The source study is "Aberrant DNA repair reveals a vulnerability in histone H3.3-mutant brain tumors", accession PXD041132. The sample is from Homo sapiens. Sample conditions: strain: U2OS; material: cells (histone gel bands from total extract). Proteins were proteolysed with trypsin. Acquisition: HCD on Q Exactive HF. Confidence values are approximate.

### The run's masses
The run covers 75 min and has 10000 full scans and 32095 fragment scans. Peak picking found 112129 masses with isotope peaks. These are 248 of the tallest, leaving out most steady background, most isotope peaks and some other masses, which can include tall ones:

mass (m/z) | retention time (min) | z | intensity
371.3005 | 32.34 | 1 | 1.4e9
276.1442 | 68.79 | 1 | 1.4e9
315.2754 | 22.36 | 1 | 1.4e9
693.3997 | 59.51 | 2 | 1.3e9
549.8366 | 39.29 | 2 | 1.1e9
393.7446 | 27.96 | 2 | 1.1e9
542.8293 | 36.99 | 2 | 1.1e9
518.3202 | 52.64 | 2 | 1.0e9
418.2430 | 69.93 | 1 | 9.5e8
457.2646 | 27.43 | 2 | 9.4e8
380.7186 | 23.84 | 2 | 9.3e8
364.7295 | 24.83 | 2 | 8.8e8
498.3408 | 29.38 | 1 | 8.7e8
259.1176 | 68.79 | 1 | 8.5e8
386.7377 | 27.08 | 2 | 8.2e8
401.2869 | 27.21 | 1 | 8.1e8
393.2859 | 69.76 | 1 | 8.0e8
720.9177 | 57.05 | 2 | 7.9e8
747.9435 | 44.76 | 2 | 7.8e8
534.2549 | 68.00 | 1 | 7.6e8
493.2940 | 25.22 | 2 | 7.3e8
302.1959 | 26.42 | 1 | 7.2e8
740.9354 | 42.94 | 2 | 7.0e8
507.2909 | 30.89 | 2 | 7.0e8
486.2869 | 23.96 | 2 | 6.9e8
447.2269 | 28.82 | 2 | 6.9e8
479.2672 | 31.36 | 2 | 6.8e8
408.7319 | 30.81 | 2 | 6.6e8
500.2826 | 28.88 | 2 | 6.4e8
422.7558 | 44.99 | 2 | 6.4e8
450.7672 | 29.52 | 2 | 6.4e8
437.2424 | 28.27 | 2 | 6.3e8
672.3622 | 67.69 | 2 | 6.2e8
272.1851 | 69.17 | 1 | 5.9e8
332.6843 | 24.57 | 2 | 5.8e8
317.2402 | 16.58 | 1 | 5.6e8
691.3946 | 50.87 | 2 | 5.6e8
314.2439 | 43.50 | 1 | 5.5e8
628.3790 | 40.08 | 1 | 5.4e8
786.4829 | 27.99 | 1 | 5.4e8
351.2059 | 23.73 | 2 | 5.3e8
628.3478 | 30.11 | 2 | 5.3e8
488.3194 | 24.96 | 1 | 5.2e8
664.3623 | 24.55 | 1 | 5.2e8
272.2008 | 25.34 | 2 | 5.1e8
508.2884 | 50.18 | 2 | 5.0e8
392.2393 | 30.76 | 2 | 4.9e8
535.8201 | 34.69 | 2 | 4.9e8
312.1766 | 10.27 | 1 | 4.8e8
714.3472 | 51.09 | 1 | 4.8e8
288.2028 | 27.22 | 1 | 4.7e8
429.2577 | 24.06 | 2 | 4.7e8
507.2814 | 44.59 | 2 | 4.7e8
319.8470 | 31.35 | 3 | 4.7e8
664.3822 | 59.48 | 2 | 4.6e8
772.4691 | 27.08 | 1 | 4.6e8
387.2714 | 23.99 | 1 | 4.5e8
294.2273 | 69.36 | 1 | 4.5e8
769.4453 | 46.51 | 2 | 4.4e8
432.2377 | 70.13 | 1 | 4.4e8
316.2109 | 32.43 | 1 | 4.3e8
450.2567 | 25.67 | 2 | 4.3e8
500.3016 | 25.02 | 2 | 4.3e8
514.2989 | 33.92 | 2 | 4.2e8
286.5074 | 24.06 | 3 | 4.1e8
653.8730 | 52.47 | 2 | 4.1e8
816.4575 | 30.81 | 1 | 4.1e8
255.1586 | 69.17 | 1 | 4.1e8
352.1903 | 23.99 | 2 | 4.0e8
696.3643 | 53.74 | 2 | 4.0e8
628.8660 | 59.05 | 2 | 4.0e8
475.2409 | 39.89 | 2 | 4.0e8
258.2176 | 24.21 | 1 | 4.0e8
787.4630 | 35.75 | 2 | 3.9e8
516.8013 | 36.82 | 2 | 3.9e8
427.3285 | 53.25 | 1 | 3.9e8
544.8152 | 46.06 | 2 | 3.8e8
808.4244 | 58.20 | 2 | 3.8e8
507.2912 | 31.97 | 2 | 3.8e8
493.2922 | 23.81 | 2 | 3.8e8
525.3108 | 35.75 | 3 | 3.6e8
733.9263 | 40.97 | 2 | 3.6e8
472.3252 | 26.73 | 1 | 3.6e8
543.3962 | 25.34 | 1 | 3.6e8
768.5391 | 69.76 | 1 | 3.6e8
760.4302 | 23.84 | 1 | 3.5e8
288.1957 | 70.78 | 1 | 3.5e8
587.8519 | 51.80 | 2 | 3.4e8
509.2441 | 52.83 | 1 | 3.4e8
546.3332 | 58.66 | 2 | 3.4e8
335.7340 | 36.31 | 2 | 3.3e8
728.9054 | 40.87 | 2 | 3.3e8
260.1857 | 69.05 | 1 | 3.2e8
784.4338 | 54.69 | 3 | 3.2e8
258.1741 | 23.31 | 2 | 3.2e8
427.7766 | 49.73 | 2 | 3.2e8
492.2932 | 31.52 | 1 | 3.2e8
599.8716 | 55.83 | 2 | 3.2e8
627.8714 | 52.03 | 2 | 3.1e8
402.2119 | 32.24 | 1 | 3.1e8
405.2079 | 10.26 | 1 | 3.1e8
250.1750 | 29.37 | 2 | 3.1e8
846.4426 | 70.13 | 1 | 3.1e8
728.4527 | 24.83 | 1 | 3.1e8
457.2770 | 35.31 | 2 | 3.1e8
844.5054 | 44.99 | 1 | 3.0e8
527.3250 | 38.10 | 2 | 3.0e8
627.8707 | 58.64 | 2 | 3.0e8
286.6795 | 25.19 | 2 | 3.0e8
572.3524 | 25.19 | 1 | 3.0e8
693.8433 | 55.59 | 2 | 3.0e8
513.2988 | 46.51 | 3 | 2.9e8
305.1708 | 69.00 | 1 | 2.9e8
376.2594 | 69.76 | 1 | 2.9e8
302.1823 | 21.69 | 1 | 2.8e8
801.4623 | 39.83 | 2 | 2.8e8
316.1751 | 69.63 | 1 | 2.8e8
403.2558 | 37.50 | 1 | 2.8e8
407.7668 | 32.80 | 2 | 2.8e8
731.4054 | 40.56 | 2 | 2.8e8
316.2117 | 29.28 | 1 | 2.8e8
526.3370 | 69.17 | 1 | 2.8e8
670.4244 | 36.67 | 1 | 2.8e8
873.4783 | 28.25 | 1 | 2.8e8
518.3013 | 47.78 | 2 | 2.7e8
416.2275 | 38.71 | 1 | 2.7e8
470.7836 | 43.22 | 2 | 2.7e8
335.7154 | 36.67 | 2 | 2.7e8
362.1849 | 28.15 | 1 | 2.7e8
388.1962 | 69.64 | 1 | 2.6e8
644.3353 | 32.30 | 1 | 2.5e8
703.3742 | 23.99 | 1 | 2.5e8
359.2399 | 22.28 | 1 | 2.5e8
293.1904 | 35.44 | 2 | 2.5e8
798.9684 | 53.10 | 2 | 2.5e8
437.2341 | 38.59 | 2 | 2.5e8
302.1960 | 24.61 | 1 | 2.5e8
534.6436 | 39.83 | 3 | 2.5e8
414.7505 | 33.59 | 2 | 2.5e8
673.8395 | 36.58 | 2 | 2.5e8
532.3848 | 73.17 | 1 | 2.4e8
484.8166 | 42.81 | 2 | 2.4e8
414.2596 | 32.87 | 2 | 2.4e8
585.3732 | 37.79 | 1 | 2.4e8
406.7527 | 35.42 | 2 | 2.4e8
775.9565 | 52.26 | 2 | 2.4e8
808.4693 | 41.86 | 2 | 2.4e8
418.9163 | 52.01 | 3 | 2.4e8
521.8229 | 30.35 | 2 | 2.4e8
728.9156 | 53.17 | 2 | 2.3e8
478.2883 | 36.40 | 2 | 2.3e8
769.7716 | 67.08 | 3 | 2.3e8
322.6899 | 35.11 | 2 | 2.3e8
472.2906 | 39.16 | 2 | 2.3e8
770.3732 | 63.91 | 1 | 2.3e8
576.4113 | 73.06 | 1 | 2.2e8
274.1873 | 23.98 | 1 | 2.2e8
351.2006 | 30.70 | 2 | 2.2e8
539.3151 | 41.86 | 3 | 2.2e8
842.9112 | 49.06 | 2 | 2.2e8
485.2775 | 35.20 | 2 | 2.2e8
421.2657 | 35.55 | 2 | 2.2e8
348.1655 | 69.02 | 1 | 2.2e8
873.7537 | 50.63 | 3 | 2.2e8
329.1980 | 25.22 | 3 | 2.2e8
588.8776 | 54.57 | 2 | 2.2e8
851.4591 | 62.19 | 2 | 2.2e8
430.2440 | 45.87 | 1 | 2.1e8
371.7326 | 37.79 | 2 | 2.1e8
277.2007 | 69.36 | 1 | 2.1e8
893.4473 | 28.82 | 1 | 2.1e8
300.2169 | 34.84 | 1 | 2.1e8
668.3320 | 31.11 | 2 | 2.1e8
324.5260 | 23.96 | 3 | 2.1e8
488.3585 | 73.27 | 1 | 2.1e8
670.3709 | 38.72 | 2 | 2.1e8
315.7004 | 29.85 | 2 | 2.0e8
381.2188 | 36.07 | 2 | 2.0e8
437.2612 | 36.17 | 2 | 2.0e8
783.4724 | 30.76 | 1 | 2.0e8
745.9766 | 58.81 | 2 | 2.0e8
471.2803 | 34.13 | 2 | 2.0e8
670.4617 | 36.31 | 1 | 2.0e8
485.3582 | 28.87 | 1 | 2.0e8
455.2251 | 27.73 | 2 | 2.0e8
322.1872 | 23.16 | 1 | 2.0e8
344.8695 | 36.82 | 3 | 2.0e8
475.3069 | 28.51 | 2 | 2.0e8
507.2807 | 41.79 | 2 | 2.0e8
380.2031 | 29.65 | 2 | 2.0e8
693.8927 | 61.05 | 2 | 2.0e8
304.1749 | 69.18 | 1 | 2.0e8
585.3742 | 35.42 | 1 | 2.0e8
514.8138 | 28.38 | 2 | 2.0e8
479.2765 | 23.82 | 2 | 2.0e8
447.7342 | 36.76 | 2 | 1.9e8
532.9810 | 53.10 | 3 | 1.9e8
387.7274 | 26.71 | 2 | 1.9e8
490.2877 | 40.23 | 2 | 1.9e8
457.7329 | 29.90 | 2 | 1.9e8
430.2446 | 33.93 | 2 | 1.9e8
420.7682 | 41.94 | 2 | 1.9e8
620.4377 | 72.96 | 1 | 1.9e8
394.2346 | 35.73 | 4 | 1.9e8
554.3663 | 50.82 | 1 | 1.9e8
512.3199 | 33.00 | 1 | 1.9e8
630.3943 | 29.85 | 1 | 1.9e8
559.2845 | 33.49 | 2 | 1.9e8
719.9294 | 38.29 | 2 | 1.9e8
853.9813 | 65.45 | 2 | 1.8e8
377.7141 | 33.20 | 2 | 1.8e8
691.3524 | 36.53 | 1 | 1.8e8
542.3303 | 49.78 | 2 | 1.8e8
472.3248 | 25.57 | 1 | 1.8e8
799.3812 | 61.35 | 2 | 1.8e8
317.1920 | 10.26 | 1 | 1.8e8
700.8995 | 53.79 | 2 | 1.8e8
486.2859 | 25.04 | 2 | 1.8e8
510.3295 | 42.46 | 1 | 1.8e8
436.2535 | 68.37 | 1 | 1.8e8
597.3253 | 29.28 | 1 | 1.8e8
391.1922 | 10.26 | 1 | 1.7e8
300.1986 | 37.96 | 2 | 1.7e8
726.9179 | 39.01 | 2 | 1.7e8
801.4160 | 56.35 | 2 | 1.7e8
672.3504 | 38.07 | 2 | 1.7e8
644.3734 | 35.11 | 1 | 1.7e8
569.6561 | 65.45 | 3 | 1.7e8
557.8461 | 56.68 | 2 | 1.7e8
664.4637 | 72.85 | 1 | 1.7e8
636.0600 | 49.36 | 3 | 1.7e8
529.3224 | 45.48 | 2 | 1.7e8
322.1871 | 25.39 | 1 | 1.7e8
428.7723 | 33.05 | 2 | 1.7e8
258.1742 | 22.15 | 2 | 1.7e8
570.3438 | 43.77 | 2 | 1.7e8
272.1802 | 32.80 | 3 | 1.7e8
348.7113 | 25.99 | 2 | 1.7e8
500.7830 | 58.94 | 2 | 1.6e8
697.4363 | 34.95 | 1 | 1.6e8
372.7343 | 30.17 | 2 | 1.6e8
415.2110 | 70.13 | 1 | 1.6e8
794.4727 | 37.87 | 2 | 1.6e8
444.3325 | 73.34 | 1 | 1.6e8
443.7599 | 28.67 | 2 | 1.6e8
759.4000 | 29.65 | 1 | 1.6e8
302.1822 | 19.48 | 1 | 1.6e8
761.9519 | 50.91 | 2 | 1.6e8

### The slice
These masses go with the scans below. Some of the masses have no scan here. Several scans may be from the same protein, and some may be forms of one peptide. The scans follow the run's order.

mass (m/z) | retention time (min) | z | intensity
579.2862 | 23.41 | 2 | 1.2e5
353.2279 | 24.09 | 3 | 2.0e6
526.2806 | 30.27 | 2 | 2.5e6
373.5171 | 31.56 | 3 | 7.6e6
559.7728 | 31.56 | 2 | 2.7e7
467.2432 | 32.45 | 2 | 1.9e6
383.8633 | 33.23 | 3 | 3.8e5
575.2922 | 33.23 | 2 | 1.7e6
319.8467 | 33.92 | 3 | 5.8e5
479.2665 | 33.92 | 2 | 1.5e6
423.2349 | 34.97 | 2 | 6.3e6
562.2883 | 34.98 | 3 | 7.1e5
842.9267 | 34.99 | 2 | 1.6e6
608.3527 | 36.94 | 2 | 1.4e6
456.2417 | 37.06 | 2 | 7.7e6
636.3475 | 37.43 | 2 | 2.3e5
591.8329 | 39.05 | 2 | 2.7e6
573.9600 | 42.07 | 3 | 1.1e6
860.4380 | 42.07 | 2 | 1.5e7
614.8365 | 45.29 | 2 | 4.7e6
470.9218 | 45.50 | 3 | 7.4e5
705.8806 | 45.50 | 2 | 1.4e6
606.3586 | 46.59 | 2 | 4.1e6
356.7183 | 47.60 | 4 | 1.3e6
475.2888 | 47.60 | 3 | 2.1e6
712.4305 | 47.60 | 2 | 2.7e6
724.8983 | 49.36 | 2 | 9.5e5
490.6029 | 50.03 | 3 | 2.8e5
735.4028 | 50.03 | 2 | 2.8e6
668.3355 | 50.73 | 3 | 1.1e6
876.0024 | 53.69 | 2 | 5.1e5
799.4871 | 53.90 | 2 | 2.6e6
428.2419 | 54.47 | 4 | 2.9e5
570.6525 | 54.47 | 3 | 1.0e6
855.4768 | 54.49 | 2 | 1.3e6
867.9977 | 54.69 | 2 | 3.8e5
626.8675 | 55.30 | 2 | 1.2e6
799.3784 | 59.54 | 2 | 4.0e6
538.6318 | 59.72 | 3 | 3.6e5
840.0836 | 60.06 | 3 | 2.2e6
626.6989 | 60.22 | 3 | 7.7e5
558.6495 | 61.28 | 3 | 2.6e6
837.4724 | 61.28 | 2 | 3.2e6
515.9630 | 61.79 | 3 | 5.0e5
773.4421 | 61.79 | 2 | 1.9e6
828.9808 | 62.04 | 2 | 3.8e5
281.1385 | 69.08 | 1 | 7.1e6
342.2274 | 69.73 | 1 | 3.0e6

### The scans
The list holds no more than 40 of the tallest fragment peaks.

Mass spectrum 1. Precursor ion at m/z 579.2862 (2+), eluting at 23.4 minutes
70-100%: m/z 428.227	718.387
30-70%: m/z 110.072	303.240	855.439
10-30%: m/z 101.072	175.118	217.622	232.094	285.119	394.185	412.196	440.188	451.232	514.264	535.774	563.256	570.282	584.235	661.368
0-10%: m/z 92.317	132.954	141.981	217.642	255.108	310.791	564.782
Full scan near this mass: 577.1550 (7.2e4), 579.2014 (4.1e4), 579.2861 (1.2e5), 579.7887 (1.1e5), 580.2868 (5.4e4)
Sequence: SGSAHGSGK[+56.0262]SAR, probability 85%
Protein: Transformer-2 protein homolog beta (TRA2B, P62995)
Fragment assignments: {"718.387": "y7+", "428.227": "y8++", "855.439": "y8+", "110.072": "Imm-H", "570.282": "precursor-H2O++", "412.196": "a5+", "661.368": "y6+", "232.094": "b3+", "535.774": "y11++", "440.188": "b5+", "175.118": "y1+", "285.119": "b4-H2O+", "584.235": "b7+"}

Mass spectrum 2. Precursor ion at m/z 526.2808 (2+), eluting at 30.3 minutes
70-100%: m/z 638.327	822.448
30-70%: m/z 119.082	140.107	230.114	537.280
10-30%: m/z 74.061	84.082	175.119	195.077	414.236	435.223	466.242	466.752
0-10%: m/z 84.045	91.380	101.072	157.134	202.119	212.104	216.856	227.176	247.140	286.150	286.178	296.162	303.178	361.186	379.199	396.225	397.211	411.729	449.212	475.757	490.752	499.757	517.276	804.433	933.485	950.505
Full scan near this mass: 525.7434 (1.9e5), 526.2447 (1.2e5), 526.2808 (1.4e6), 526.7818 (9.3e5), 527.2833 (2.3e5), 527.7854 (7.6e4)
Sequence: TQK[+56.0262]TAYQR, probability 90%
Protein: Eukaryotic translation initiation factor 3 subunit D (EIF3D, O15371)
Fragment assignments: {"822.448": "y6+", "638.327": "y5+", "230.114": "b2+", "537.280": "y4+", "74.061": "a1+", "466.242": "y3+", "466.752": "y7-H2O++", "175.119": "y1+", "414.236": "b3+", "303.178": "y2+", "212.104": "b2-H2O+", "411.729": "y6++", "517.276": "precursor-H2O++", "84.045": "Imm-Q-NH3", "202.119": "a2+", "804.433": "y6-H2O+", "101.072": "Imm-Q", "396.225": "b3-H2O+", "449.212": "y3-NH3+", "397.211": "b3-NH3+", "286.178": "internal K[+56.0262]T", "475.757": "y7++", "933.485": "y7-NH3+", "286.150": "y2-NH3+", "950.505": "y7+"}

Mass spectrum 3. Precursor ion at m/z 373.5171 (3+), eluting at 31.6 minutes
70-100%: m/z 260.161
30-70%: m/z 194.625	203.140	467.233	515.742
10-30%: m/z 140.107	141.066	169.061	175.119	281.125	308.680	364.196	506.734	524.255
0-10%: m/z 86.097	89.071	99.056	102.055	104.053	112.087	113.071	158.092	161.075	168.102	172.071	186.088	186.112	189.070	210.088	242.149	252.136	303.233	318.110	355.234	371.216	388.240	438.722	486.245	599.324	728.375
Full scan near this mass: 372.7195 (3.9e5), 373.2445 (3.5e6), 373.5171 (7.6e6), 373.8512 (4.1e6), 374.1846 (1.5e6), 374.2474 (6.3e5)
Sequence: ANGMELDGRR, probability 99%
Protein: Transformer-2 protein homolog beta (TRA2B, P62995) (or a close relative)
Fragment assignments: {"467.233": "y8++", "194.625": "y3++", "515.742": "y9-NH3++", "524.255": "y9++", "308.680": "y5++", "169.061": "b2-NH3+", "175.119": "y1+", "364.196": "y6-H2O++", "186.088": "b2+", "486.245": "y4-NH3+", "438.722": "y7++", "86.097": "Imm-L/I", "388.240": "y3+", "161.075": "internal GM-CO", "599.324": "y5-NH3+", "189.070": "internal GM", "728.375": "y6-NH3+", "104.053": "Imm-M", "371.216": "y3-NH3+", "102.055": "Imm-E", "158.092": "a2+", "112.087": "Imm-R-NH3", "172.071": "internal NG", "318.110": "internal GME", "252.136": "y4++", "186.112": "y3-NH3++"}

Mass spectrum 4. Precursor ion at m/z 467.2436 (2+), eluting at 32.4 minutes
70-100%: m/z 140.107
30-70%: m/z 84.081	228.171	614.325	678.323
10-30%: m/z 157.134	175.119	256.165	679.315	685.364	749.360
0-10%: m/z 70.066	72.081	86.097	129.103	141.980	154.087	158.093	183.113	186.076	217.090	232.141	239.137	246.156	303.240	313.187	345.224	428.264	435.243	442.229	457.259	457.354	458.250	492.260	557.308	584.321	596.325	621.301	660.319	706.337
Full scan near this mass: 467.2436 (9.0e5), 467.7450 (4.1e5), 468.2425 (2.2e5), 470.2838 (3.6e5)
Sequence: K[+56.0262]AGEM[+15.9949]LGR, probability 85%
Protein: N-acetyl-D-glucosamine kinase (NAGK, Q9UJ70)
Fragment assignments: {"228.171": "a2+", "678.323": "y6+", "614.325": "y6-CH4SO+", "749.360": "y7+", "685.364": "y7-CH4SO+", "157.134": "a1+", "256.165": "b2+", "175.119": "y1+", "435.243": "precursor-CH4SO++", "232.141": "y2+", "492.260": "y4+", "86.097": "Imm-L/I", "313.187": "b3+", "428.264": "y4-CH4SO+", "345.224": "y3+", "239.137": "b2-NH3+", "158.093": "y1-NH3+", "660.319": "y6-H2O+", "442.229": "b4+", "621.301": "y5+"}

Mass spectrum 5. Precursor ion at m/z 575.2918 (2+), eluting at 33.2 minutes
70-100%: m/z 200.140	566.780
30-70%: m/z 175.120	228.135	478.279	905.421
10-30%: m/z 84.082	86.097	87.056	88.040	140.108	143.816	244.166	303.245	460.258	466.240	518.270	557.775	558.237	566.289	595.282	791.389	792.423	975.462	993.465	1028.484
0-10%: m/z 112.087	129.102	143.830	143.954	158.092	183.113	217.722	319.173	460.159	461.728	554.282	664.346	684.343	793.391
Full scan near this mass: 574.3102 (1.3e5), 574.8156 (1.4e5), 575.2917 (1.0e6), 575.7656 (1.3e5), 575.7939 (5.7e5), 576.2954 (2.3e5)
Sequence: NLNGREFSGR, probability 99%
Protein: Cleavage stimulation factor subunit 2 (CSTF2, P33240) (or a close relative)
Fragment assignments: {"566.780": "precursor-NH3++", "200.140": "a2+", "905.421": "y8-NH3+", "175.120": "y1+", "228.135": "b2+", "566.289": "precursor-H2O++", "791.389": "y7-NH3+", "466.240": "y4+", "86.097": "Imm-L/I", "975.462": "b9+", "595.282": "y5+", "87.056": "a1+", "518.270": "y9++", "158.092": "y1-NH3+", "112.087": "Imm-R-NH3", "461.728": "y8++", "684.343": "b6+", "319.173": "y3+"}

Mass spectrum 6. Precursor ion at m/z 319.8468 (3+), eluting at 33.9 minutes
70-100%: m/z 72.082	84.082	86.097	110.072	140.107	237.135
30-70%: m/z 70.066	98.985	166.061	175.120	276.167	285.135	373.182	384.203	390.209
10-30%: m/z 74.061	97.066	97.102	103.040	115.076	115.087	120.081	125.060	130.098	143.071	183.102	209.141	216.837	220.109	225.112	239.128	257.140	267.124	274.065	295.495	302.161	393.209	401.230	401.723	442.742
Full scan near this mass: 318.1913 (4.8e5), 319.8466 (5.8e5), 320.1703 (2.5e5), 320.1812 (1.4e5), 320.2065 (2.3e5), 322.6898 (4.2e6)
Sequence: VHFK[+56.0262]NTR, probability 90%
Protein: Large ribosomal subunit protein uL22 (RPL17, P18621)
Fragment assignments: {"237.135": "b2+", "72.082": "Imm-V", "110.072": "Imm-H", "390.209": "y3+", "276.167": "y2+", "384.203": "b3+", "175.120": "y1+", "373.182": "y3-NH3+", "120.081": "Imm-F", "74.061": "Imm-T", "209.141": "a2+"}

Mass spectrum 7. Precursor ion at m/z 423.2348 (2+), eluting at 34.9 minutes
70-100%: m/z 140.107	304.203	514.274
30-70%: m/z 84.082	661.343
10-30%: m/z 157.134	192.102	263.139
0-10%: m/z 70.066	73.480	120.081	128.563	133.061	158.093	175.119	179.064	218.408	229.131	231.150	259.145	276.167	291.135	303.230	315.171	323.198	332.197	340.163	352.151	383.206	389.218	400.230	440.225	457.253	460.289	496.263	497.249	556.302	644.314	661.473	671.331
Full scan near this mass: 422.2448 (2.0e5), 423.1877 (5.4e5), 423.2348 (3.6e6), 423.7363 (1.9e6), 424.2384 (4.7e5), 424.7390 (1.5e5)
Sequence: K[+56.0262]FGGPGAR, probability 75% or [+56.0262]-KFGGPGAR, probability 10%
The site of the modification is ambiguous.
Protein: Small ribosomal subunit protein uS9 (RPS16, P62249)
Fragment assignments, assuming the first: {"514.274": "y6+", "304.203": "a2+", "661.343": "y7+", "157.134": "a1+", "457.253": "y5+", "400.230": "y4+", "175.119": "y1+", "332.197": "b2+", "70.066": "Imm-P", "389.218": "b3+", "497.249": "y6-NH3+", "383.206": "y4-NH3+", "315.171": "b2-NH3+", "120.081": "Imm-F", "440.225": "y5-NH3+", "158.093": "y1-NH3+", "644.314": "y7-NH3+", "229.131": "y5++"}

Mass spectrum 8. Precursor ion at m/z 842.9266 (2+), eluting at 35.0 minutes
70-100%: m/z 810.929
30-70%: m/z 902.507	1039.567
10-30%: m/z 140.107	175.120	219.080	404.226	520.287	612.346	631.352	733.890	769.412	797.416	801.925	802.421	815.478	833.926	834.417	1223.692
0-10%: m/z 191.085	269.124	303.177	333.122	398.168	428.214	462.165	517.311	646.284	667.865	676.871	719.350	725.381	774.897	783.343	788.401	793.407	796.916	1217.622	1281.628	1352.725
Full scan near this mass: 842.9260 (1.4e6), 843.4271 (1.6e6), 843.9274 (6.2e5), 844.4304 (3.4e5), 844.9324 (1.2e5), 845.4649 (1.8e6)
Sequence: M[+15.9949]ANEK[+56.0262]HSK[+56.0262]NITQR, probability 90%
Protein: Stress-associated endoplasmic reticulum protein 1 (SERP1, Q9Y6X1) (or a close relative)
Fragment assignments: {"810.929": "precursor-CH4SO++", "1039.567": "y8+", "902.507": "y7+", "404.226": "y3+", "815.478": "y6+", "733.890": "y11++", "631.352": "y5+", "175.120": "y1+", "834.417": "precursor-NH3++", "1223.692": "y9+", "833.926": "precursor-H2O++", "612.346": "y9++", "769.412": "y12++", "520.287": "y8++", "219.080": "b2+", "719.350": "b6-CH4SO+", "462.165": "b4+", "783.343": "b6+", "667.865": "y10-H2O++", "1352.725": "y10+", "676.871": "y10++", "303.177": "y2+", "517.311": "y4+", "191.085": "a2+", "646.284": "b5+", "333.122": "b3+", "725.381": "y11-NH3++", "1217.622": "b10-CH4SO+", "428.214": "internal NEK[+56.0262]", "1281.628": "b10+", "269.124": "b3-CH4SO+", "398.168": "b4-CH4SO+"}

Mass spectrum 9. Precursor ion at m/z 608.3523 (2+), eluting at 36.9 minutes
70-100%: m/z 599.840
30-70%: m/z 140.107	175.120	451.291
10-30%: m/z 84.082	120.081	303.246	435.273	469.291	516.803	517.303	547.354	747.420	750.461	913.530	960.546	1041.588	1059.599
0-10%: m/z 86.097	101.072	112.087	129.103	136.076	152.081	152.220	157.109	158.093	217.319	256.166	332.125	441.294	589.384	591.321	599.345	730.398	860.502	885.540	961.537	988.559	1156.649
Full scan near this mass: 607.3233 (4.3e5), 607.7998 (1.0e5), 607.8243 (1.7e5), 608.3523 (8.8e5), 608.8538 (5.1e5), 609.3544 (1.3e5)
Sequence: RAQLPK[+56.0262]YQR, probability 90%
Protein: BUB3-interacting and GLEBS motif-containing protein ZNF207 (ZNF207, O43670)
Fragment assignments: {"599.840": "precursor-NH3++", "175.120": "y1+", "1059.599": "y8+", "1041.588": "b8+", "469.291": "b4+", "750.461": "b6+", "747.420": "y5+", "913.530": "b7+", "599.345": "precursor-H2O++", "157.109": "y1-H2O+", "136.076": "Imm-Y", "441.294": "a4+", "885.540": "a7+", "86.097": "Imm-L/I", "730.398": "y5-NH3+", "112.087": "Imm-R-NH3", "988.559": "y7+", "158.093": "y1-NH3+", "101.072": "Imm-Q", "860.502": "y6+"}

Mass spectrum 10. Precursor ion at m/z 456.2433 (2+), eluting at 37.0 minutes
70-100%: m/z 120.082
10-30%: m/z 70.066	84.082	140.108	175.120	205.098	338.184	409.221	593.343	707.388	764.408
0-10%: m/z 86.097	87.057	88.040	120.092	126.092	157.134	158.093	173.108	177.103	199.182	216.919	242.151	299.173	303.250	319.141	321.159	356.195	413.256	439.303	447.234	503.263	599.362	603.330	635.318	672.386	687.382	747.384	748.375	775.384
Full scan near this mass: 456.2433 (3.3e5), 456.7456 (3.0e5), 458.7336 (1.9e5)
Sequence: FGNK[+56.0262]AYR, probability 90%
Protein: Serine/threonine-protein phosphatase 2A activator (PTPA, Q15257)
Fragment assignments: {"120.082": "Imm-F", "764.408": "y6+", "409.221": "y3+", "707.388": "y5+", "175.120": "y1+", "593.343": "y4+", "205.098": "b2+", "338.184": "y2+", "177.103": "a2+", "87.057": "Imm-N", "747.384": "y6-NH3+", "447.234": "precursor-H2O++", "356.195": "internal GNK[+56.0262]", "299.173": "internal NK[+56.0262]", "319.141": "b3+", "503.263": "b4+", "321.159": "y2-NH3+", "158.093": "y1-NH3+"}

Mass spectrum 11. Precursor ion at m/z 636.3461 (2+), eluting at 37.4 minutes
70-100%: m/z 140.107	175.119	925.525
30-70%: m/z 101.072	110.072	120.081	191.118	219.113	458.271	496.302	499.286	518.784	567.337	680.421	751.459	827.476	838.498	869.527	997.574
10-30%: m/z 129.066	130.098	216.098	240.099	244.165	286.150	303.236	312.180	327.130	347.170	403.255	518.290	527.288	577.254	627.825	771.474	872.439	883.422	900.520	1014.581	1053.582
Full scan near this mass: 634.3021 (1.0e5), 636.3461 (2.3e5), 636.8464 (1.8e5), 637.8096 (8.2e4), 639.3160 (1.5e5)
Sequence: FAQSSALAK[+56.0262]HR, probability 90%
Protein: Zinc finger protein 771 (ZNF771, Q7L3S4)
Fragment assignments: {"175.119": "y1+", "925.525": "y8+", "567.337": "y4+", "101.072": "Imm-Q", "120.081": "Imm-F", "518.784": "y9-NH3++", "838.498": "y7+", "110.072": "Imm-H", "751.459": "y6+", "680.421": "y5+", "191.118": "a2+", "219.113": "b2+", "496.302": "y3+", "347.170": "b3+", "518.290": "y9-H2O++", "1053.582": "y9+", "312.180": "y2+", "216.098": "internal QS", "527.288": "y9++"}

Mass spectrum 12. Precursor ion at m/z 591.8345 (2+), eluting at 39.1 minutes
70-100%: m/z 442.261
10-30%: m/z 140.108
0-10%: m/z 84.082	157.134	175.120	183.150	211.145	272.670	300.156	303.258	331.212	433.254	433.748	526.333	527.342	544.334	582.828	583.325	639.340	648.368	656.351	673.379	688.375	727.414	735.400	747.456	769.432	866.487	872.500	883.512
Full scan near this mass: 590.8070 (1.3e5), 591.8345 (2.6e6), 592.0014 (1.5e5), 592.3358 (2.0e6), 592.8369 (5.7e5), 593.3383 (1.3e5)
Sequence: K[+56.0262]DPLEGRVGR, probability 70% or [+56.0262]-KDPLEGRVGR, probability 15%
The site of the modification is ambiguous.
Protein: Malectin (MLEC, Q14165)
Fragment assignments, assuming the first: {"442.261": "y8++", "433.748": "y8-NH3++", "866.487": "y8-NH3+", "300.156": "b2+", "175.120": "y1+", "883.512": "y8+", "544.334": "y5+", "272.670": "y5++", "656.351": "y6-NH3+", "583.325": "precursor-NH3++", "183.150": "internal PL-CO", "157.134": "a1+", "673.379": "y6+", "582.828": "precursor-H2O++", "211.145": "internal PL", "433.254": "y8-H2O++", "639.340": "b5+", "331.212": "y3+", "769.432": "y7-NH3+"}

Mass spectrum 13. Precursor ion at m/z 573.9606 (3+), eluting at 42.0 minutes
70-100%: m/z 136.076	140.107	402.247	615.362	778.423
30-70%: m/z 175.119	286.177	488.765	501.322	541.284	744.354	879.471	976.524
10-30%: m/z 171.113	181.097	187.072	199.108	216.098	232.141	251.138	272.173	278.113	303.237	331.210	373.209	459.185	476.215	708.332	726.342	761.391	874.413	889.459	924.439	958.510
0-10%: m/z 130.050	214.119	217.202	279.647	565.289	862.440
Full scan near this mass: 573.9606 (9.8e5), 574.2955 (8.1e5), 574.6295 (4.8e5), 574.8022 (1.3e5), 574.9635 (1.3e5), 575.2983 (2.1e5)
Sequence: TK[+56.0262]SQGGEPTYNVAVGR, probability 85%
Protein: Profilin-2 (PFN2, P35080)
Fragment assignments: {"402.247": "y4+", "615.362": "y6+", "778.423": "y7+", "136.076": "Imm-Y", "879.471": "y8+", "976.524": "y9+", "488.765": "y9++", "744.354": "b7+", "286.177": "b2+", "175.119": "y1+", "171.113": "internal VA", "331.210": "y3+", "199.108": "internal PT", "181.097": "internal PT-H2O", "726.342": "b7-H2O+", "958.510": "y9-H2O+", "232.141": "y2+", "373.209": "b3+", "476.215": "internal PTYN", "187.072": "internal GE", "924.439": "b9-H2O+", "216.098": "internal SQ", "278.113": "internal YN", "251.138": "b4++", "761.391": "y7-NH3+", "279.647": "b5++", "214.119": "internal NV", "862.440": "y8-NH3+"}

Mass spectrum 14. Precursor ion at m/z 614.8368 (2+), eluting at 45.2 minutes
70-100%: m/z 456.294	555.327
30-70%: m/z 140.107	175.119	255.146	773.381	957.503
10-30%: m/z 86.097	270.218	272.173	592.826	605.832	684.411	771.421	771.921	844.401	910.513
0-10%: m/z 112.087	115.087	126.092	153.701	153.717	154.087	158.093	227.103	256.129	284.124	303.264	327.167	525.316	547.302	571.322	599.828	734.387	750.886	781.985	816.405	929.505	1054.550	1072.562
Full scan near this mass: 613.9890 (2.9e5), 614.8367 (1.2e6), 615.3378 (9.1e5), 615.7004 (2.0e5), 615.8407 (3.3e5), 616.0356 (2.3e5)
Sequence: [+42.0106]-ASTSRLDALPR, probability 99%
Protein: Transcription initiation factor IIB (GTF2B, Q00403)
Fragment assignments: {"456.294": "y4+", "773.381": "b7+", "255.146": "y2-NH3+", "957.503": "b9+", "175.119": "y1+", "605.832": "precursor-H2O++", "272.173": "y2+", "86.097": "Imm-L/I", "684.411": "y6+", "910.513": "y8-NH3+", "571.322": "y5+", "929.505": "a9+", "158.093": "y1-NH3+", "284.124": "b3-H2O+", "112.087": "Imm-R-NH3", "1054.550": "b10+"}

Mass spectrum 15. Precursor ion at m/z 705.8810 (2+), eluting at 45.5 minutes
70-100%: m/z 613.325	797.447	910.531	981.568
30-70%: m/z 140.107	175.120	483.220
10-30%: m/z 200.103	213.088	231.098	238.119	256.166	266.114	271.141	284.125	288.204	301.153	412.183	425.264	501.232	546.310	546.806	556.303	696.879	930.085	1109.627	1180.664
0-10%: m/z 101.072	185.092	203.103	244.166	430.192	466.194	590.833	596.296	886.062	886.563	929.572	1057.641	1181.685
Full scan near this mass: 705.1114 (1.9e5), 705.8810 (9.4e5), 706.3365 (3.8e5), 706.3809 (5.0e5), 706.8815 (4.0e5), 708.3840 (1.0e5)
Sequence: ETAQAIK[+56.0262]GMHIR, probability 90%
Protein: Large ribosomal subunit protein uL22 (RPL17, P18621)
Fragment assignments: {"797.447": "y6+", "613.325": "y5+", "981.568": "y8+", "910.531": "y7+", "175.120": "y1+", "483.220": "b5-H2O+", "200.103": "internal AQ", "412.183": "b4-H2O+", "213.088": "b2-H2O+", "425.264": "y3+", "1109.627": "y9+", "546.806": "y9-NH3++", "301.153": "internal TAQ", "284.125": "b3-H2O+", "501.232": "b5+", "1180.664": "y10+", "696.879": "precursor-H2O++", "288.204": "y2+", "231.098": "b2+", "556.303": "y4+", "271.141": "internal AQA", "590.833": "y10++", "203.103": "a2+", "101.072": "Imm-Q", "430.192": "b4+"}

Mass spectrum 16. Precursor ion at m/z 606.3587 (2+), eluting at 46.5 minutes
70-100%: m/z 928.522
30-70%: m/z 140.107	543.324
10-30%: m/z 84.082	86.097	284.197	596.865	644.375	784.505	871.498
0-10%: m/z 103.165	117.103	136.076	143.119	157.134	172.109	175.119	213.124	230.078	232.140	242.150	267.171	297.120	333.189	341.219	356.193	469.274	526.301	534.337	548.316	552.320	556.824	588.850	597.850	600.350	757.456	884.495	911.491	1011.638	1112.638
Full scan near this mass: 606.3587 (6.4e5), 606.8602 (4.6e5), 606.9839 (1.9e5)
Sequence: VK[+56.0262]GNLTPLTGR, probability 90%
Protein: Surfeit locus protein 6 (SURF6, O75683)
Fragment assignments: {"928.522": "y9+", "543.324": "y5+", "284.197": "b2+", "644.375": "y6+", "86.097": "Imm-L/I", "871.498": "y8+", "757.456": "y7+", "175.119": "y1+", "267.171": "b2-NH3+", "356.193": "internal K[+56.0262]GN", "341.219": "b3+", "469.274": "internal K[+56.0262]GNL", "556.824": "y10++", "911.491": "y9-NH3+", "232.140": "y2+", "597.850": "precursor-NH3++", "242.150": "internal K[+56.0262]G", "333.189": "y3+", "1112.638": "y10+", "526.301": "y5-NH3+", "548.316": "y10-NH3++"}

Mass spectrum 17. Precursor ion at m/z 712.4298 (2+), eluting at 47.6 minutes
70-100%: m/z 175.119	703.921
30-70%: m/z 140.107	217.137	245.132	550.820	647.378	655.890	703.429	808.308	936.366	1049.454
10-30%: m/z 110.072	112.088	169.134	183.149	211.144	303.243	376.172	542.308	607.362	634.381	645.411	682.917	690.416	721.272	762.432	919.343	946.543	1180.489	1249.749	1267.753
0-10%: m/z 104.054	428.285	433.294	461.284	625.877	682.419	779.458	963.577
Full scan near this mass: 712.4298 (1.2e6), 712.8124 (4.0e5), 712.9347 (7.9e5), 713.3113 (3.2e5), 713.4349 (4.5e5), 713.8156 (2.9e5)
Sequence: IPLHK[+56.0262]FTSIRR, probability 90%
Protein: Cathepsin D (CTSD, P07339)
Fragment assignments: {"703.921": "precursor-NH3++", "175.119": "y1+", "655.890": "y10++", "647.378": "y10-NH3++", "703.429": "precursor-H2O++", "550.820": "y8++", "1249.749": "b10+", "542.308": "y8-NH3++", "110.072": "Imm-H", "607.362": "y9++", "211.144": "b2+", "762.432": "y6-NH3+", "183.149": "a2+", "112.088": "Imm-R-NH3", "946.543": "y7-NH3+", "645.411": "b5+", "963.577": "y7+", "779.458": "y6+", "461.284": "b4+", "433.294": "a4+"}

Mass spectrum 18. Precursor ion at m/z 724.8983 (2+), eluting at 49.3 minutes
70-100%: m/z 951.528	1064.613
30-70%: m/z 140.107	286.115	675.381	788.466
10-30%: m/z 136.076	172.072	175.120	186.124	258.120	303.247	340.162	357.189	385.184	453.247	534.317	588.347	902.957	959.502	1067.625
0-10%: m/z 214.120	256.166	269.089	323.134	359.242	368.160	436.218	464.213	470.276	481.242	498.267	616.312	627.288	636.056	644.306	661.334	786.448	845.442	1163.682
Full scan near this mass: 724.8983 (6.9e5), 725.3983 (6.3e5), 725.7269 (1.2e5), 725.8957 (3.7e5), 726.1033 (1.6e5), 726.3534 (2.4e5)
Sequence: GNNVLYISTQK[+56.0262]R, probability 90%
Protein: U6 snRNA-associated Sm-like protein LSm6 (LSM6, P62312)
Fragment assignments: {"951.528": "y7+", "1064.613": "y8+", "788.466": "y6+", "675.381": "y5+", "286.115": "b3+", "385.184": "b4+", "357.189": "a4+", "172.072": "b2+", "588.347": "y4+", "175.120": "y1+", "136.076": "Imm-Y", "258.120": "a3+", "186.124": "internal NV-CO", "269.089": "b3-NH3+", "1163.682": "y9+", "481.242": "b5-NH3+", "498.267": "b5+", "661.334": "b6+", "368.160": "b4-NH3+", "214.120": "internal NV", "359.242": "y2+", "644.306": "b6-NH3+", "470.276": "y3-NH3+"}

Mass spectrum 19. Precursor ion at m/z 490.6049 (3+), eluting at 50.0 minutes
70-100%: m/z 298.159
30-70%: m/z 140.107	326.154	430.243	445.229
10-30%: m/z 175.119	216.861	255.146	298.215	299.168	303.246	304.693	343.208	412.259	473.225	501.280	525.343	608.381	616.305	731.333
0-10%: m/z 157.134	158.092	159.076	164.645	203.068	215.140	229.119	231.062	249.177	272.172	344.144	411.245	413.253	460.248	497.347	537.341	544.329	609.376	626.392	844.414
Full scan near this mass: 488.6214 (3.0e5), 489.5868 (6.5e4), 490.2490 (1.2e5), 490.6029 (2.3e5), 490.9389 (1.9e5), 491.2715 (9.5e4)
Sequence: LK[+56.0262]NITLDDASAPR, probability 90%
Protein: Cold shock domain-containing protein E1 (CSDE1, O75534)
Fragment assignments: {"430.243": "y4+", "501.280": "y5+", "731.333": "y7+", "412.259": "b3+", "616.305": "y6+", "175.119": "y1+", "304.693": "b5-H2O++", "255.146": "y2-NH3+", "343.208": "y3+", "298.215": "b2+", "525.343": "b4+", "608.381": "b5-H2O+", "272.172": "y2+", "844.414": "y8+", "626.392": "b5+", "229.119": "internal LD", "497.347": "a4+", "158.092": "y1-NH3+", "159.076": "internal AS", "215.140": "internal IT", "344.144": "internal LDD", "231.062": "internal DD", "203.068": "internal DD-CO"}

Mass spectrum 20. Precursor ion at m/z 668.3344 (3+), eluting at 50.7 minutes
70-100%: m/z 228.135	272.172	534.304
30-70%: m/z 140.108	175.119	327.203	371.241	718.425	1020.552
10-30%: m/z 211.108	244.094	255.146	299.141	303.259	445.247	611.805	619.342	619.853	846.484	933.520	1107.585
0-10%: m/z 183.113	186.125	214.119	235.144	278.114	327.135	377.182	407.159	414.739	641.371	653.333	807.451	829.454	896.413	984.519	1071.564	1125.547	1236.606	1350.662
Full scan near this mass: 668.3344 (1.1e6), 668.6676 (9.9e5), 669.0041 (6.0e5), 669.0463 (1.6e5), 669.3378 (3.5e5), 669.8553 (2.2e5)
Sequence: INVYYNESSSQK[+56.0262]YVPR, probability 90%
Protein: Tubulin beta-6 chain (TUBB6, Q9BUF5)
Fragment assignments: {"272.172": "y2+", "228.135": "b2+", "534.304": "y4+", "718.425": "y5+", "1020.552": "y8+", "371.241": "y3+", "175.119": "y1+", "327.203": "b3+", "1107.585": "y9+", "933.520": "y7+", "846.484": "y6+", "244.094": "internal NE", "211.108": "b2-NH3+", "299.141": "internal YY-CO", "255.146": "y2-NH3+", "896.413": "b7+", "278.114": "internal YN", "1350.662": "y11+", "186.125": "y3++", "377.182": "internal NVY", "214.119": "internal NV", "407.159": "internal YNE", "653.333": "b5+", "327.135": "internal YY", "829.454": "y6-NH3+"}

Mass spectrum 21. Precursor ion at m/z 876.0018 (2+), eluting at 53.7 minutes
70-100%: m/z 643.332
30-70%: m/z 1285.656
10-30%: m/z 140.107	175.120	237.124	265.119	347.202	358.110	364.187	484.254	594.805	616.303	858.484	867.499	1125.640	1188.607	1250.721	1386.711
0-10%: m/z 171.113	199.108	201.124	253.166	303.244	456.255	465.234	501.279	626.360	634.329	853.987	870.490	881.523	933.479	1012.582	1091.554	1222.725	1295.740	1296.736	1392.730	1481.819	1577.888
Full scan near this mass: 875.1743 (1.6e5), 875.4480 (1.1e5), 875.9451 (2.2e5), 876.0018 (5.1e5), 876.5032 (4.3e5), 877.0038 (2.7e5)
Sequence: LRGEGLPFPK[+56.0262]VPTQR, probability 40%
Protein: DnaJ homolog subfamily B member 5 (DNAJB5, O75953), if the peptide is right
Fragment assignments: {"1125.640": "y9+", "175.120": "y1+", "867.499": "precursor-NH3++", "1250.721": "b11+", "484.254": "y4-NH3+", "501.279": "y4+", "1481.819": "y13+", "253.166": "b2-NH3+", "881.523": "y7+", "456.255": "b4+", "1296.736": "y11+ 13C", "626.360": "b6+", "1222.725": "a11+", "870.490": "b8+", "1295.740": "y11+"}

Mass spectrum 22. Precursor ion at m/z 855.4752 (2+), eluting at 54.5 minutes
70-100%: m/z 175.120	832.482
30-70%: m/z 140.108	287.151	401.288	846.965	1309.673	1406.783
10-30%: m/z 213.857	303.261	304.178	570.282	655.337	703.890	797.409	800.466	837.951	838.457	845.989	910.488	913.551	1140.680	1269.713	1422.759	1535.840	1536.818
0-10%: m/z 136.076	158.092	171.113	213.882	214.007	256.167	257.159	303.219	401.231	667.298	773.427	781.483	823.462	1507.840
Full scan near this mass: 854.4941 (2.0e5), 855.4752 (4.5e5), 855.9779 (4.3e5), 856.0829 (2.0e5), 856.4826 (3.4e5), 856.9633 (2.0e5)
Sequence: FRHENIIGINDIIR, probability 99%
Protein: Mitogen-activated protein kinase 1 (MAPK1, P28482)
Fragment assignments: {"175.120": "y1+", "846.965": "precursor-NH3++", "1309.673": "b11+", "401.288": "y3+", "1406.783": "y12+", "287.151": "b2-NH3+", "800.466": "y7+", "655.337": "b11++", "1140.680": "y10+", "304.178": "b2+", "1535.840": "b13+", "913.551": "y8+", "570.282": "b4+", "703.890": "y12++", "910.488": "b7+", "797.409": "b6+", "1269.713": "y11+", "1422.759": "b12+", "1507.840": "a13+", "171.113": "internal IG", "158.092": "y1-NH3+", "773.427": "y13-NH3++", "667.298": "b5-NH3+"}

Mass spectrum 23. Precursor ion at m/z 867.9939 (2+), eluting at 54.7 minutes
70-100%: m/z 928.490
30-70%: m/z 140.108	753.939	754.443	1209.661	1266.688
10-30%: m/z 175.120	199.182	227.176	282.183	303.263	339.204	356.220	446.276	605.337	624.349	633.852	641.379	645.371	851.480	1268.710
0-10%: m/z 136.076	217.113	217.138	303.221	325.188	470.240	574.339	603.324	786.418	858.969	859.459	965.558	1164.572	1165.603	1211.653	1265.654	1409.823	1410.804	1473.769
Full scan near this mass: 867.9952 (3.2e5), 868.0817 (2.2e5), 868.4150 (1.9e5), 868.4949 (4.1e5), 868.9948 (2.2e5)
Sequence: LLELGPK[+56.0262]PEVAQQTR, probability 90%
Protein: Coatomer subunit alpha (COPA, P53621)
Fragment assignments: {"928.490": "y8+", "1266.688": "y11+", "1209.661": "y10+", "175.120": "y1+", "356.220": "b3+", "339.204": "internal GPK[+56.0262]", "227.176": "b2+", "199.182": "a2+", "282.183": "internal PK[+56.0262]", "605.337": "y10++", "633.852": "y11++", "603.324": "y5+"}

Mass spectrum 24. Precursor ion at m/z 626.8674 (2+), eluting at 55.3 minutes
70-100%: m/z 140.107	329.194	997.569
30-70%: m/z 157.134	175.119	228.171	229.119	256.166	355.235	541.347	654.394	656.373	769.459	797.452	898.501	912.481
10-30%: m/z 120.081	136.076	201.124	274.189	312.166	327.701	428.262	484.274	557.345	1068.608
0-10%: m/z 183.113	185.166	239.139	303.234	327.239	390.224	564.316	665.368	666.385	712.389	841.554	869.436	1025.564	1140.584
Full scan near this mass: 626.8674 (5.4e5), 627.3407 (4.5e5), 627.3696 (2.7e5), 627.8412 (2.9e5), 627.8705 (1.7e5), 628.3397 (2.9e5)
Sequence: K[+56.0262]AVELDLVPGR, probability 75% or [+56.0262]-KAVELDLVPGR, probability 15%
The site of the modification is ambiguous.
Protein: Transcription initiation factor IIB (GTF2B, Q00403)
Fragment assignments, assuming the first: {"329.194": "y3+", "997.569": "y9+", "228.171": "a2+", "355.235": "b3+", "898.501": "y8+", "256.166": "b2+", "769.459": "y7+", "656.373": "y6+", "541.347": "y5+", "229.119": "internal VE", "157.134": "a1+", "175.119": "y1+", "1068.608": "y10+", "201.124": "internal VE-CO", "428.262": "y4+", "312.166": "y3-NH3+", "484.274": "b4+", "327.239": "a3+", "239.139": "b2-NH3+", "712.389": "b6+"}

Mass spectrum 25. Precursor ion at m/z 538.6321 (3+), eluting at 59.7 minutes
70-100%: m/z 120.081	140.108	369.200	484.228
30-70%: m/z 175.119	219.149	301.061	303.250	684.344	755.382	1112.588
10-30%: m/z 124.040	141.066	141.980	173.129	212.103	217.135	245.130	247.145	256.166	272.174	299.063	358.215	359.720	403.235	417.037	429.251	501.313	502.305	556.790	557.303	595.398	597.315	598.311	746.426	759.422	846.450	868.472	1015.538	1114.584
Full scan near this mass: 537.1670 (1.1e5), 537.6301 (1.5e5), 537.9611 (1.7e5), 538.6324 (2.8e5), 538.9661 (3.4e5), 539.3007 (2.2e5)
Sequence: VFAK[+56.0262]PFLASLDGHR, probability 85%
Protein: DDB1- and CUL4-associated factor 13 (DCAF13, Q9NV06)
Fragment assignments: {"484.228": "y4+", "120.081": "Imm-F", "369.200": "y3+", "755.382": "y7+", "684.344": "y6+", "1112.588": "y10+", "219.149": "a2+", "175.119": "y1+", "502.305": "b4+", "403.235": "internal FAK[+56.0262]", "217.135": "internal PF-CO", "245.130": "internal PF", "868.472": "y8+", "597.315": "y5+", "746.426": "b6+", "256.166": "internal AK[+56.0262]", "247.145": "b2+", "358.215": "internal PFL", "1015.538": "y9+", "429.251": "internal K[+56.0262]PF"}

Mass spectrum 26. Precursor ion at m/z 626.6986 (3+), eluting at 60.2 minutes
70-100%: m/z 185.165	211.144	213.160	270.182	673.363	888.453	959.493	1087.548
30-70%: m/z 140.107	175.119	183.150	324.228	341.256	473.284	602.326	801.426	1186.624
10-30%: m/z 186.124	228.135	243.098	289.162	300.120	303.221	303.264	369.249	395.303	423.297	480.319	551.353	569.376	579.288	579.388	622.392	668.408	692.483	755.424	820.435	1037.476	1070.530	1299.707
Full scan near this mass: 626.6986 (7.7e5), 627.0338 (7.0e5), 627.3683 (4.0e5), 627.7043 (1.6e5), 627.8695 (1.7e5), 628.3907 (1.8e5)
Sequence: unidentified

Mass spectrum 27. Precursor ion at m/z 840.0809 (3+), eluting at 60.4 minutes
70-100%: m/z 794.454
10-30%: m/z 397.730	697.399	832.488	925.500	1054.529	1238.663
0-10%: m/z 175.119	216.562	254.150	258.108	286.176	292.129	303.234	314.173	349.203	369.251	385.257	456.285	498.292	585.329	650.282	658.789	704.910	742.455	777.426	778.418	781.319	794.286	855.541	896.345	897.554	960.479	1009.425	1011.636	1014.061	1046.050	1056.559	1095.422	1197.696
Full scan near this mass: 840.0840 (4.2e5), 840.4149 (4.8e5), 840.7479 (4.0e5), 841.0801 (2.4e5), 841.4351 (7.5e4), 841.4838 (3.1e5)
Sequence: SAYQEAMDISK[+56.0262]K[+56.0262]EMPPTNPIR, probability 90%
Protein: 14-3-3 protein sigma (SFN, P31947)
Fragment assignments: {"794.454": "y7+", "925.500": "y8+", "397.730": "y7++", "1054.529": "y9+", "697.399": "y6+", "1238.663": "y10+", "175.119": "y1+", "456.285": "internal SK[+56.0262]K[+56.0262]", "385.257": "y3+", "650.282": "b6+", "314.173": "internal K[+56.0262]E", "292.129": "internal YQ", "896.345": "b8+", "777.426": "y7-NH3+", "498.292": "internal K[+56.0262]K[+56.0262]E", "1009.425": "b9+", "369.251": "internal K[+56.0262]K[+56.0262]", "349.203": "y6++", "258.108": "internal QE", "286.176": "internal K[+56.0262]E-CO", "781.319": "b7+"}

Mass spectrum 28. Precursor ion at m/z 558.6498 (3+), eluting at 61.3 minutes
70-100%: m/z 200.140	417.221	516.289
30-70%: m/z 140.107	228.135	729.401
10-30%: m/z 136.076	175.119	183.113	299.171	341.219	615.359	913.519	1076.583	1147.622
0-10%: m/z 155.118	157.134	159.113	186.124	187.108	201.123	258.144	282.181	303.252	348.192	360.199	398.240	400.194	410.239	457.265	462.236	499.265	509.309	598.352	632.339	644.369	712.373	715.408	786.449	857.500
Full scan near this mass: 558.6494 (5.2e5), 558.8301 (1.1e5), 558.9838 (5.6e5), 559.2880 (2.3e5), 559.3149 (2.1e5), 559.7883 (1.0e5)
Sequence: NLLSVAYK[+56.0262]NVVGGQR, probability 90%
Protein: 14-3-3 protein sigma (SFN, P31947)
Fragment assignments: {"516.289": "y5+", "417.221": "y4+", "200.140": "a2+", "729.401": "y7+", "228.135": "b2+", "341.219": "b3+", "615.359": "y6+", "913.519": "y8+", "175.119": "y1+", "1076.583": "y9+", "136.076": "Imm-Y", "183.113": "internal LS-H2O", "1147.622": "y10+", "299.171": "internal K[+56.0262]N", "462.236": "internal YK[+56.0262]N", "348.192": "internal YK[+56.0262]", "360.199": "y3+", "159.113": "internal SV-CO", "410.239": "b4-H2O+", "187.108": "internal SV", "712.373": "y7-NH3+", "509.309": "b5-H2O+", "598.352": "b6+", "201.123": "internal LS", "499.265": "y5-NH3+", "258.144": "internal SVA", "457.265": "y8++", "400.194": "y4-NH3+", "398.240": "internal K[+56.0262]NV"}

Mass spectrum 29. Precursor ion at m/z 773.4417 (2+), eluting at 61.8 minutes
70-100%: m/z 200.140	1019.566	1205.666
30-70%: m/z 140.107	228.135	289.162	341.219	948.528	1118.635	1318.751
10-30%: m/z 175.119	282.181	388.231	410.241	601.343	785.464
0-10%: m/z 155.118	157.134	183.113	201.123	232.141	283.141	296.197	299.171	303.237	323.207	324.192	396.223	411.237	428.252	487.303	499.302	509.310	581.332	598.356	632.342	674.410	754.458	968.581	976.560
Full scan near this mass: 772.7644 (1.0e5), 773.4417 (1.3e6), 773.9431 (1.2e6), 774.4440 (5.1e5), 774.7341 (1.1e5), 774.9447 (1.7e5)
Sequence: NLLSVAYK[+56.0262]NVVGGR, probability 90%
Protein: 14-3-3 protein theta (YWHAQ, P27348)
Fragment assignments: {"1019.566": "y9+", "1205.666": "y11+", "200.140": "a2+", "228.135": "b2+", "948.528": "y8+", "341.219": "b3+", "1118.635": "y10+", "1318.751": "y12+", "289.162": "y3+", "785.464": "y7+", "601.343": "y6+", "410.241": "b4-H2O+", "388.231": "y4+", "175.119": "y1+", "509.310": "b5-H2O+", "183.113": "internal LS-H2O", "324.192": "b3-NH3+", "428.252": "b4+", "232.141": "y2+", "323.207": "b3-H2O+", "201.123": "internal LS", "487.303": "y5+", "598.356": "b6+", "581.332": "b6-NH3+", "299.171": "internal K[+56.0262]N"}

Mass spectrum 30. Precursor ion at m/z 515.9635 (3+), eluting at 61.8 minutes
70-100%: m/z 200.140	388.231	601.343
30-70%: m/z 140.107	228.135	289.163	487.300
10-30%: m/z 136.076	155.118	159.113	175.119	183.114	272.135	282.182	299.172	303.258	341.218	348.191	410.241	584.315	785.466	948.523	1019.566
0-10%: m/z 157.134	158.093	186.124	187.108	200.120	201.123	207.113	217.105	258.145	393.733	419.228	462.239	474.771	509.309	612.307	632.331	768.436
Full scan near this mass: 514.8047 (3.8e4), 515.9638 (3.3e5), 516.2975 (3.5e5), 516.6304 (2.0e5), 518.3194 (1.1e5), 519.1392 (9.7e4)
The same neutral mass as scan 29, at another charge and at about the same time. Shared peaks include that scan's y1+, y3+, y4+, y5+, y6+, y7+, y8+ and y9+.
Sequence: NLLSVAYK[+56.0262]NVVGGR, probability 90%
Protein: 14-3-3 protein theta (YWHAQ, P27348)
Fragment assignments: {"200.140": "a2+", "388.231": "y4+", "601.343": "y6+", "289.163": "y3+", "228.135": "b2+", "487.300": "y5+", "136.076": "Imm-Y", "785.466": "y7+", "341.218": "b3+", "1019.566": "y9+", "948.523": "y8+", "183.114": "internal LS-H2O", "175.119": "y1+", "410.241": "b4-H2O+", "299.172": "internal K[+56.0262]N", "159.113": "internal SV-CO", "584.315": "y6-NH3+", "272.135": "y3-NH3+", "348.191": "internal YK[+56.0262]", "419.228": "internal AYK[+56.0262]", "201.123": "internal LS", "474.771": "y8++", "509.309": "b5-H2O+", "158.093": "y1-NH3+", "187.108": "internal SV", "258.145": "internal SVA", "462.239": "internal YK[+56.0262]N", "768.436": "y7-NH3+"}

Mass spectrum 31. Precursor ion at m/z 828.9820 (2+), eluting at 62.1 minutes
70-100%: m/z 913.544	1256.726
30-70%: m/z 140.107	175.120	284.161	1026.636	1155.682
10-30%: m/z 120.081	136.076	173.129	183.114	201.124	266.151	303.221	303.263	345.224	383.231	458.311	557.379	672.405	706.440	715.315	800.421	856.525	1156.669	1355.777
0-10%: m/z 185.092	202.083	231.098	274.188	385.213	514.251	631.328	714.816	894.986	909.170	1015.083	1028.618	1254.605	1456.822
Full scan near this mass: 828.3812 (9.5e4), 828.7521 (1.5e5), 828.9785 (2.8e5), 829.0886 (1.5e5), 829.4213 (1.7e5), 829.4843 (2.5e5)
Sequence: VTTVTEIGK[+56.0262]DVIGLR, probability 90%
Protein: Coatomer subunit alpha (COPA, P53621)
Fragment assignments: {"913.544": "y8+", "1256.726": "y11+", "1026.636": "y9+", "284.161": "b3-H2O+", "175.120": "y1+", "1155.682": "y10+", "345.224": "y3+", "672.405": "y6+", "201.124": "b2+", "557.379": "y5+", "173.129": "a2+", "183.114": "b2-H2O+", "856.525": "y7+", "383.231": "b4-H2O+", "1355.777": "y12+", "458.311": "y4+", "1456.822": "y13+", "631.328": "b6+", "231.098": "internal TE"}

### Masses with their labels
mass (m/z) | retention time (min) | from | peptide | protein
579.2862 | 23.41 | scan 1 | SGSAHGSGK[+56.0262]SAR | TRA2B
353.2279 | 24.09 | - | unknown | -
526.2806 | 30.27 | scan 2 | TQK[+56.0262]TAYQR | EIF3D
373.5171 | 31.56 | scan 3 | ANGMELDGRR | TRA2B (or a close relative)
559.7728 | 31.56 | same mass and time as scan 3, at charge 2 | ANGMELDGRR | TRA2B (or a close relative)
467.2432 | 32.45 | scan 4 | K[+56.0262]AGEM[+15.9949]LGR | NAGK
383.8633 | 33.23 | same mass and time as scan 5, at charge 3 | NLNGREFSGR | CSTF2 (or a close relative)
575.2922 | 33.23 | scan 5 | NLNGREFSGR | CSTF2 (or a close relative)
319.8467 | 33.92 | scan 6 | VHFK[+56.0262]NTR | RPL17
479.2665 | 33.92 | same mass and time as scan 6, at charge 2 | VHFK[+56.0262]NTR | RPL17
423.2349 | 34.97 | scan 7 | K[+56.0262]FGGPGAR (site uncertain) | RPS16
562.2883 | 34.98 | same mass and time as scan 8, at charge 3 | M[+15.9949]ANEK[+56.0262]HSK[+56.0262]NITQR | SERP1 (or a close relative)
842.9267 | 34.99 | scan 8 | M[+15.9949]ANEK[+56.0262]HSK[+56.0262]NITQR | SERP1 (or a close relative)
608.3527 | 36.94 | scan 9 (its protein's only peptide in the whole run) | RAQLPK[+56.0262]YQR | ZNF207 (rests on one peptide)
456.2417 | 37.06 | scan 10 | FGNK[+56.0262]AYR | PTPA
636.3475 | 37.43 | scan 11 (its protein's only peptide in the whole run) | FAQSSALAK[+56.0262]HR | ZNF771 (rests on one peptide)
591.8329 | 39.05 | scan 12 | K[+56.0262]DPLEGRVGR (site uncertain) | MLEC
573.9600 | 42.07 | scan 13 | TK[+56.0262]SQGGEPTYNVAVGR | PFN2
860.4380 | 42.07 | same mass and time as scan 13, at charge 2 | TK[+56.0262]SQGGEPTYNVAVGR | PFN2
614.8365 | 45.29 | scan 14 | [+42.0106]-ASTSRLDALPR | GTF2B
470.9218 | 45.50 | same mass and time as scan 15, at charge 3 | ETAQAIK[+56.0262]GMHIR | RPL17
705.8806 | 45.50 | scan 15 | ETAQAIK[+56.0262]GMHIR | RPL17
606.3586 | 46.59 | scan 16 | VK[+56.0262]GNLTPLTGR | SURF6
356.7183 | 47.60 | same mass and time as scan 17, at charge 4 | IPLHK[+56.0262]FTSIRR | CTSD
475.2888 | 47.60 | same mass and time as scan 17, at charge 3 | IPLHK[+56.0262]FTSIRR | CTSD
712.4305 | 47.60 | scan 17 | IPLHK[+56.0262]FTSIRR | CTSD
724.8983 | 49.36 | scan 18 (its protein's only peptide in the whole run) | GNNVLYISTQK[+56.0262]R | LSM6 (rests on one peptide)
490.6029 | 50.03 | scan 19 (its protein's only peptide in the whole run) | LK[+56.0262]NITLDDASAPR | CSDE1 (rests on one peptide)
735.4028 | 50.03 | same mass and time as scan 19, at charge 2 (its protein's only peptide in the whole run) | LK[+56.0262]NITLDDASAPR | CSDE1 (rests on one peptide)
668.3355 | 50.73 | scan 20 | INVYYNESSSQK[+56.0262]YVPR | TUBB6
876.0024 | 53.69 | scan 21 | LRGEGLPFPK[+56.0262]VPTQR (only a guess) | DNAJB5, if the peptide is right
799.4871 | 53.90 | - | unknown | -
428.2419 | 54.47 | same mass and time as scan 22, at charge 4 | FRHENIIGINDIIR | MAPK1
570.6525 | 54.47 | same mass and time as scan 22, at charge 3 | FRHENIIGINDIIR | MAPK1
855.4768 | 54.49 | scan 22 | FRHENIIGINDIIR | MAPK1
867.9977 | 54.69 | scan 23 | LLELGPK[+56.0262]PEVAQQTR | COPA
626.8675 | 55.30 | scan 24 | K[+56.0262]AVELDLVPGR (site uncertain) | GTF2B
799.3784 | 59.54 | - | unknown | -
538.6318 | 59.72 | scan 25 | VFAK[+56.0262]PFLASLDGHR | DCAF13
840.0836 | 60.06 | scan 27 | SAYQEAMDISK[+56.0262]K[+56.0262]EMPPTNPIR | SFN
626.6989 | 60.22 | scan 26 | unknown | -
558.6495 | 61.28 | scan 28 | NLLSVAYK[+56.0262]NVVGGQR | SFN
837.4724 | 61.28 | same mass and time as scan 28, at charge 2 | NLLSVAYK[+56.0262]NVVGGQR | SFN
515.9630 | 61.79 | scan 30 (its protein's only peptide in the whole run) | NLLSVAYK[+56.0262]NVVGGR | YWHAQ (rests on one peptide)
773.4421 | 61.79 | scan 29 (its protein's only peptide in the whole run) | NLLSVAYK[+56.0262]NVVGGR | YWHAQ (rests on one peptide)
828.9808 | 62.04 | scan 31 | VTTVTEIGK[+56.0262]DVIGLR | COPA
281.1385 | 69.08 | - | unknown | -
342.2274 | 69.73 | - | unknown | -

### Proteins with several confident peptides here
- Scans 1 and 3: 2 peptides of Transformer-2 protein homolog beta (TRA2B, P62995). These scans cover residues 20-31 and 179-188 of its 288 residues. 1 of the peptides could also come from a close relative.
- Scans 6 and 15: 2 peptides of Large ribosomal subunit protein uL22 (RPL17, P18621). These scans cover residues 24-42 of its 184 residues.
- Scans 14 and 24: 2 peptides of Transcription initiation factor IIB (GTF2B, Q00403). These scans cover residues 2-12 and 238-248 of its 316 residues.
- Scans 23 and 31: 2 peptides of Coatomer subunit alpha (COPA, P53621). These scans cover residues 1128-1142 and 1203-1217 of its 1224 residues.
- Scans 27 and 28: 2 peptides of 14-3-3 protein sigma (SFN, P31947). These scans cover residues 42-56 and 149-169 of its 248 residues.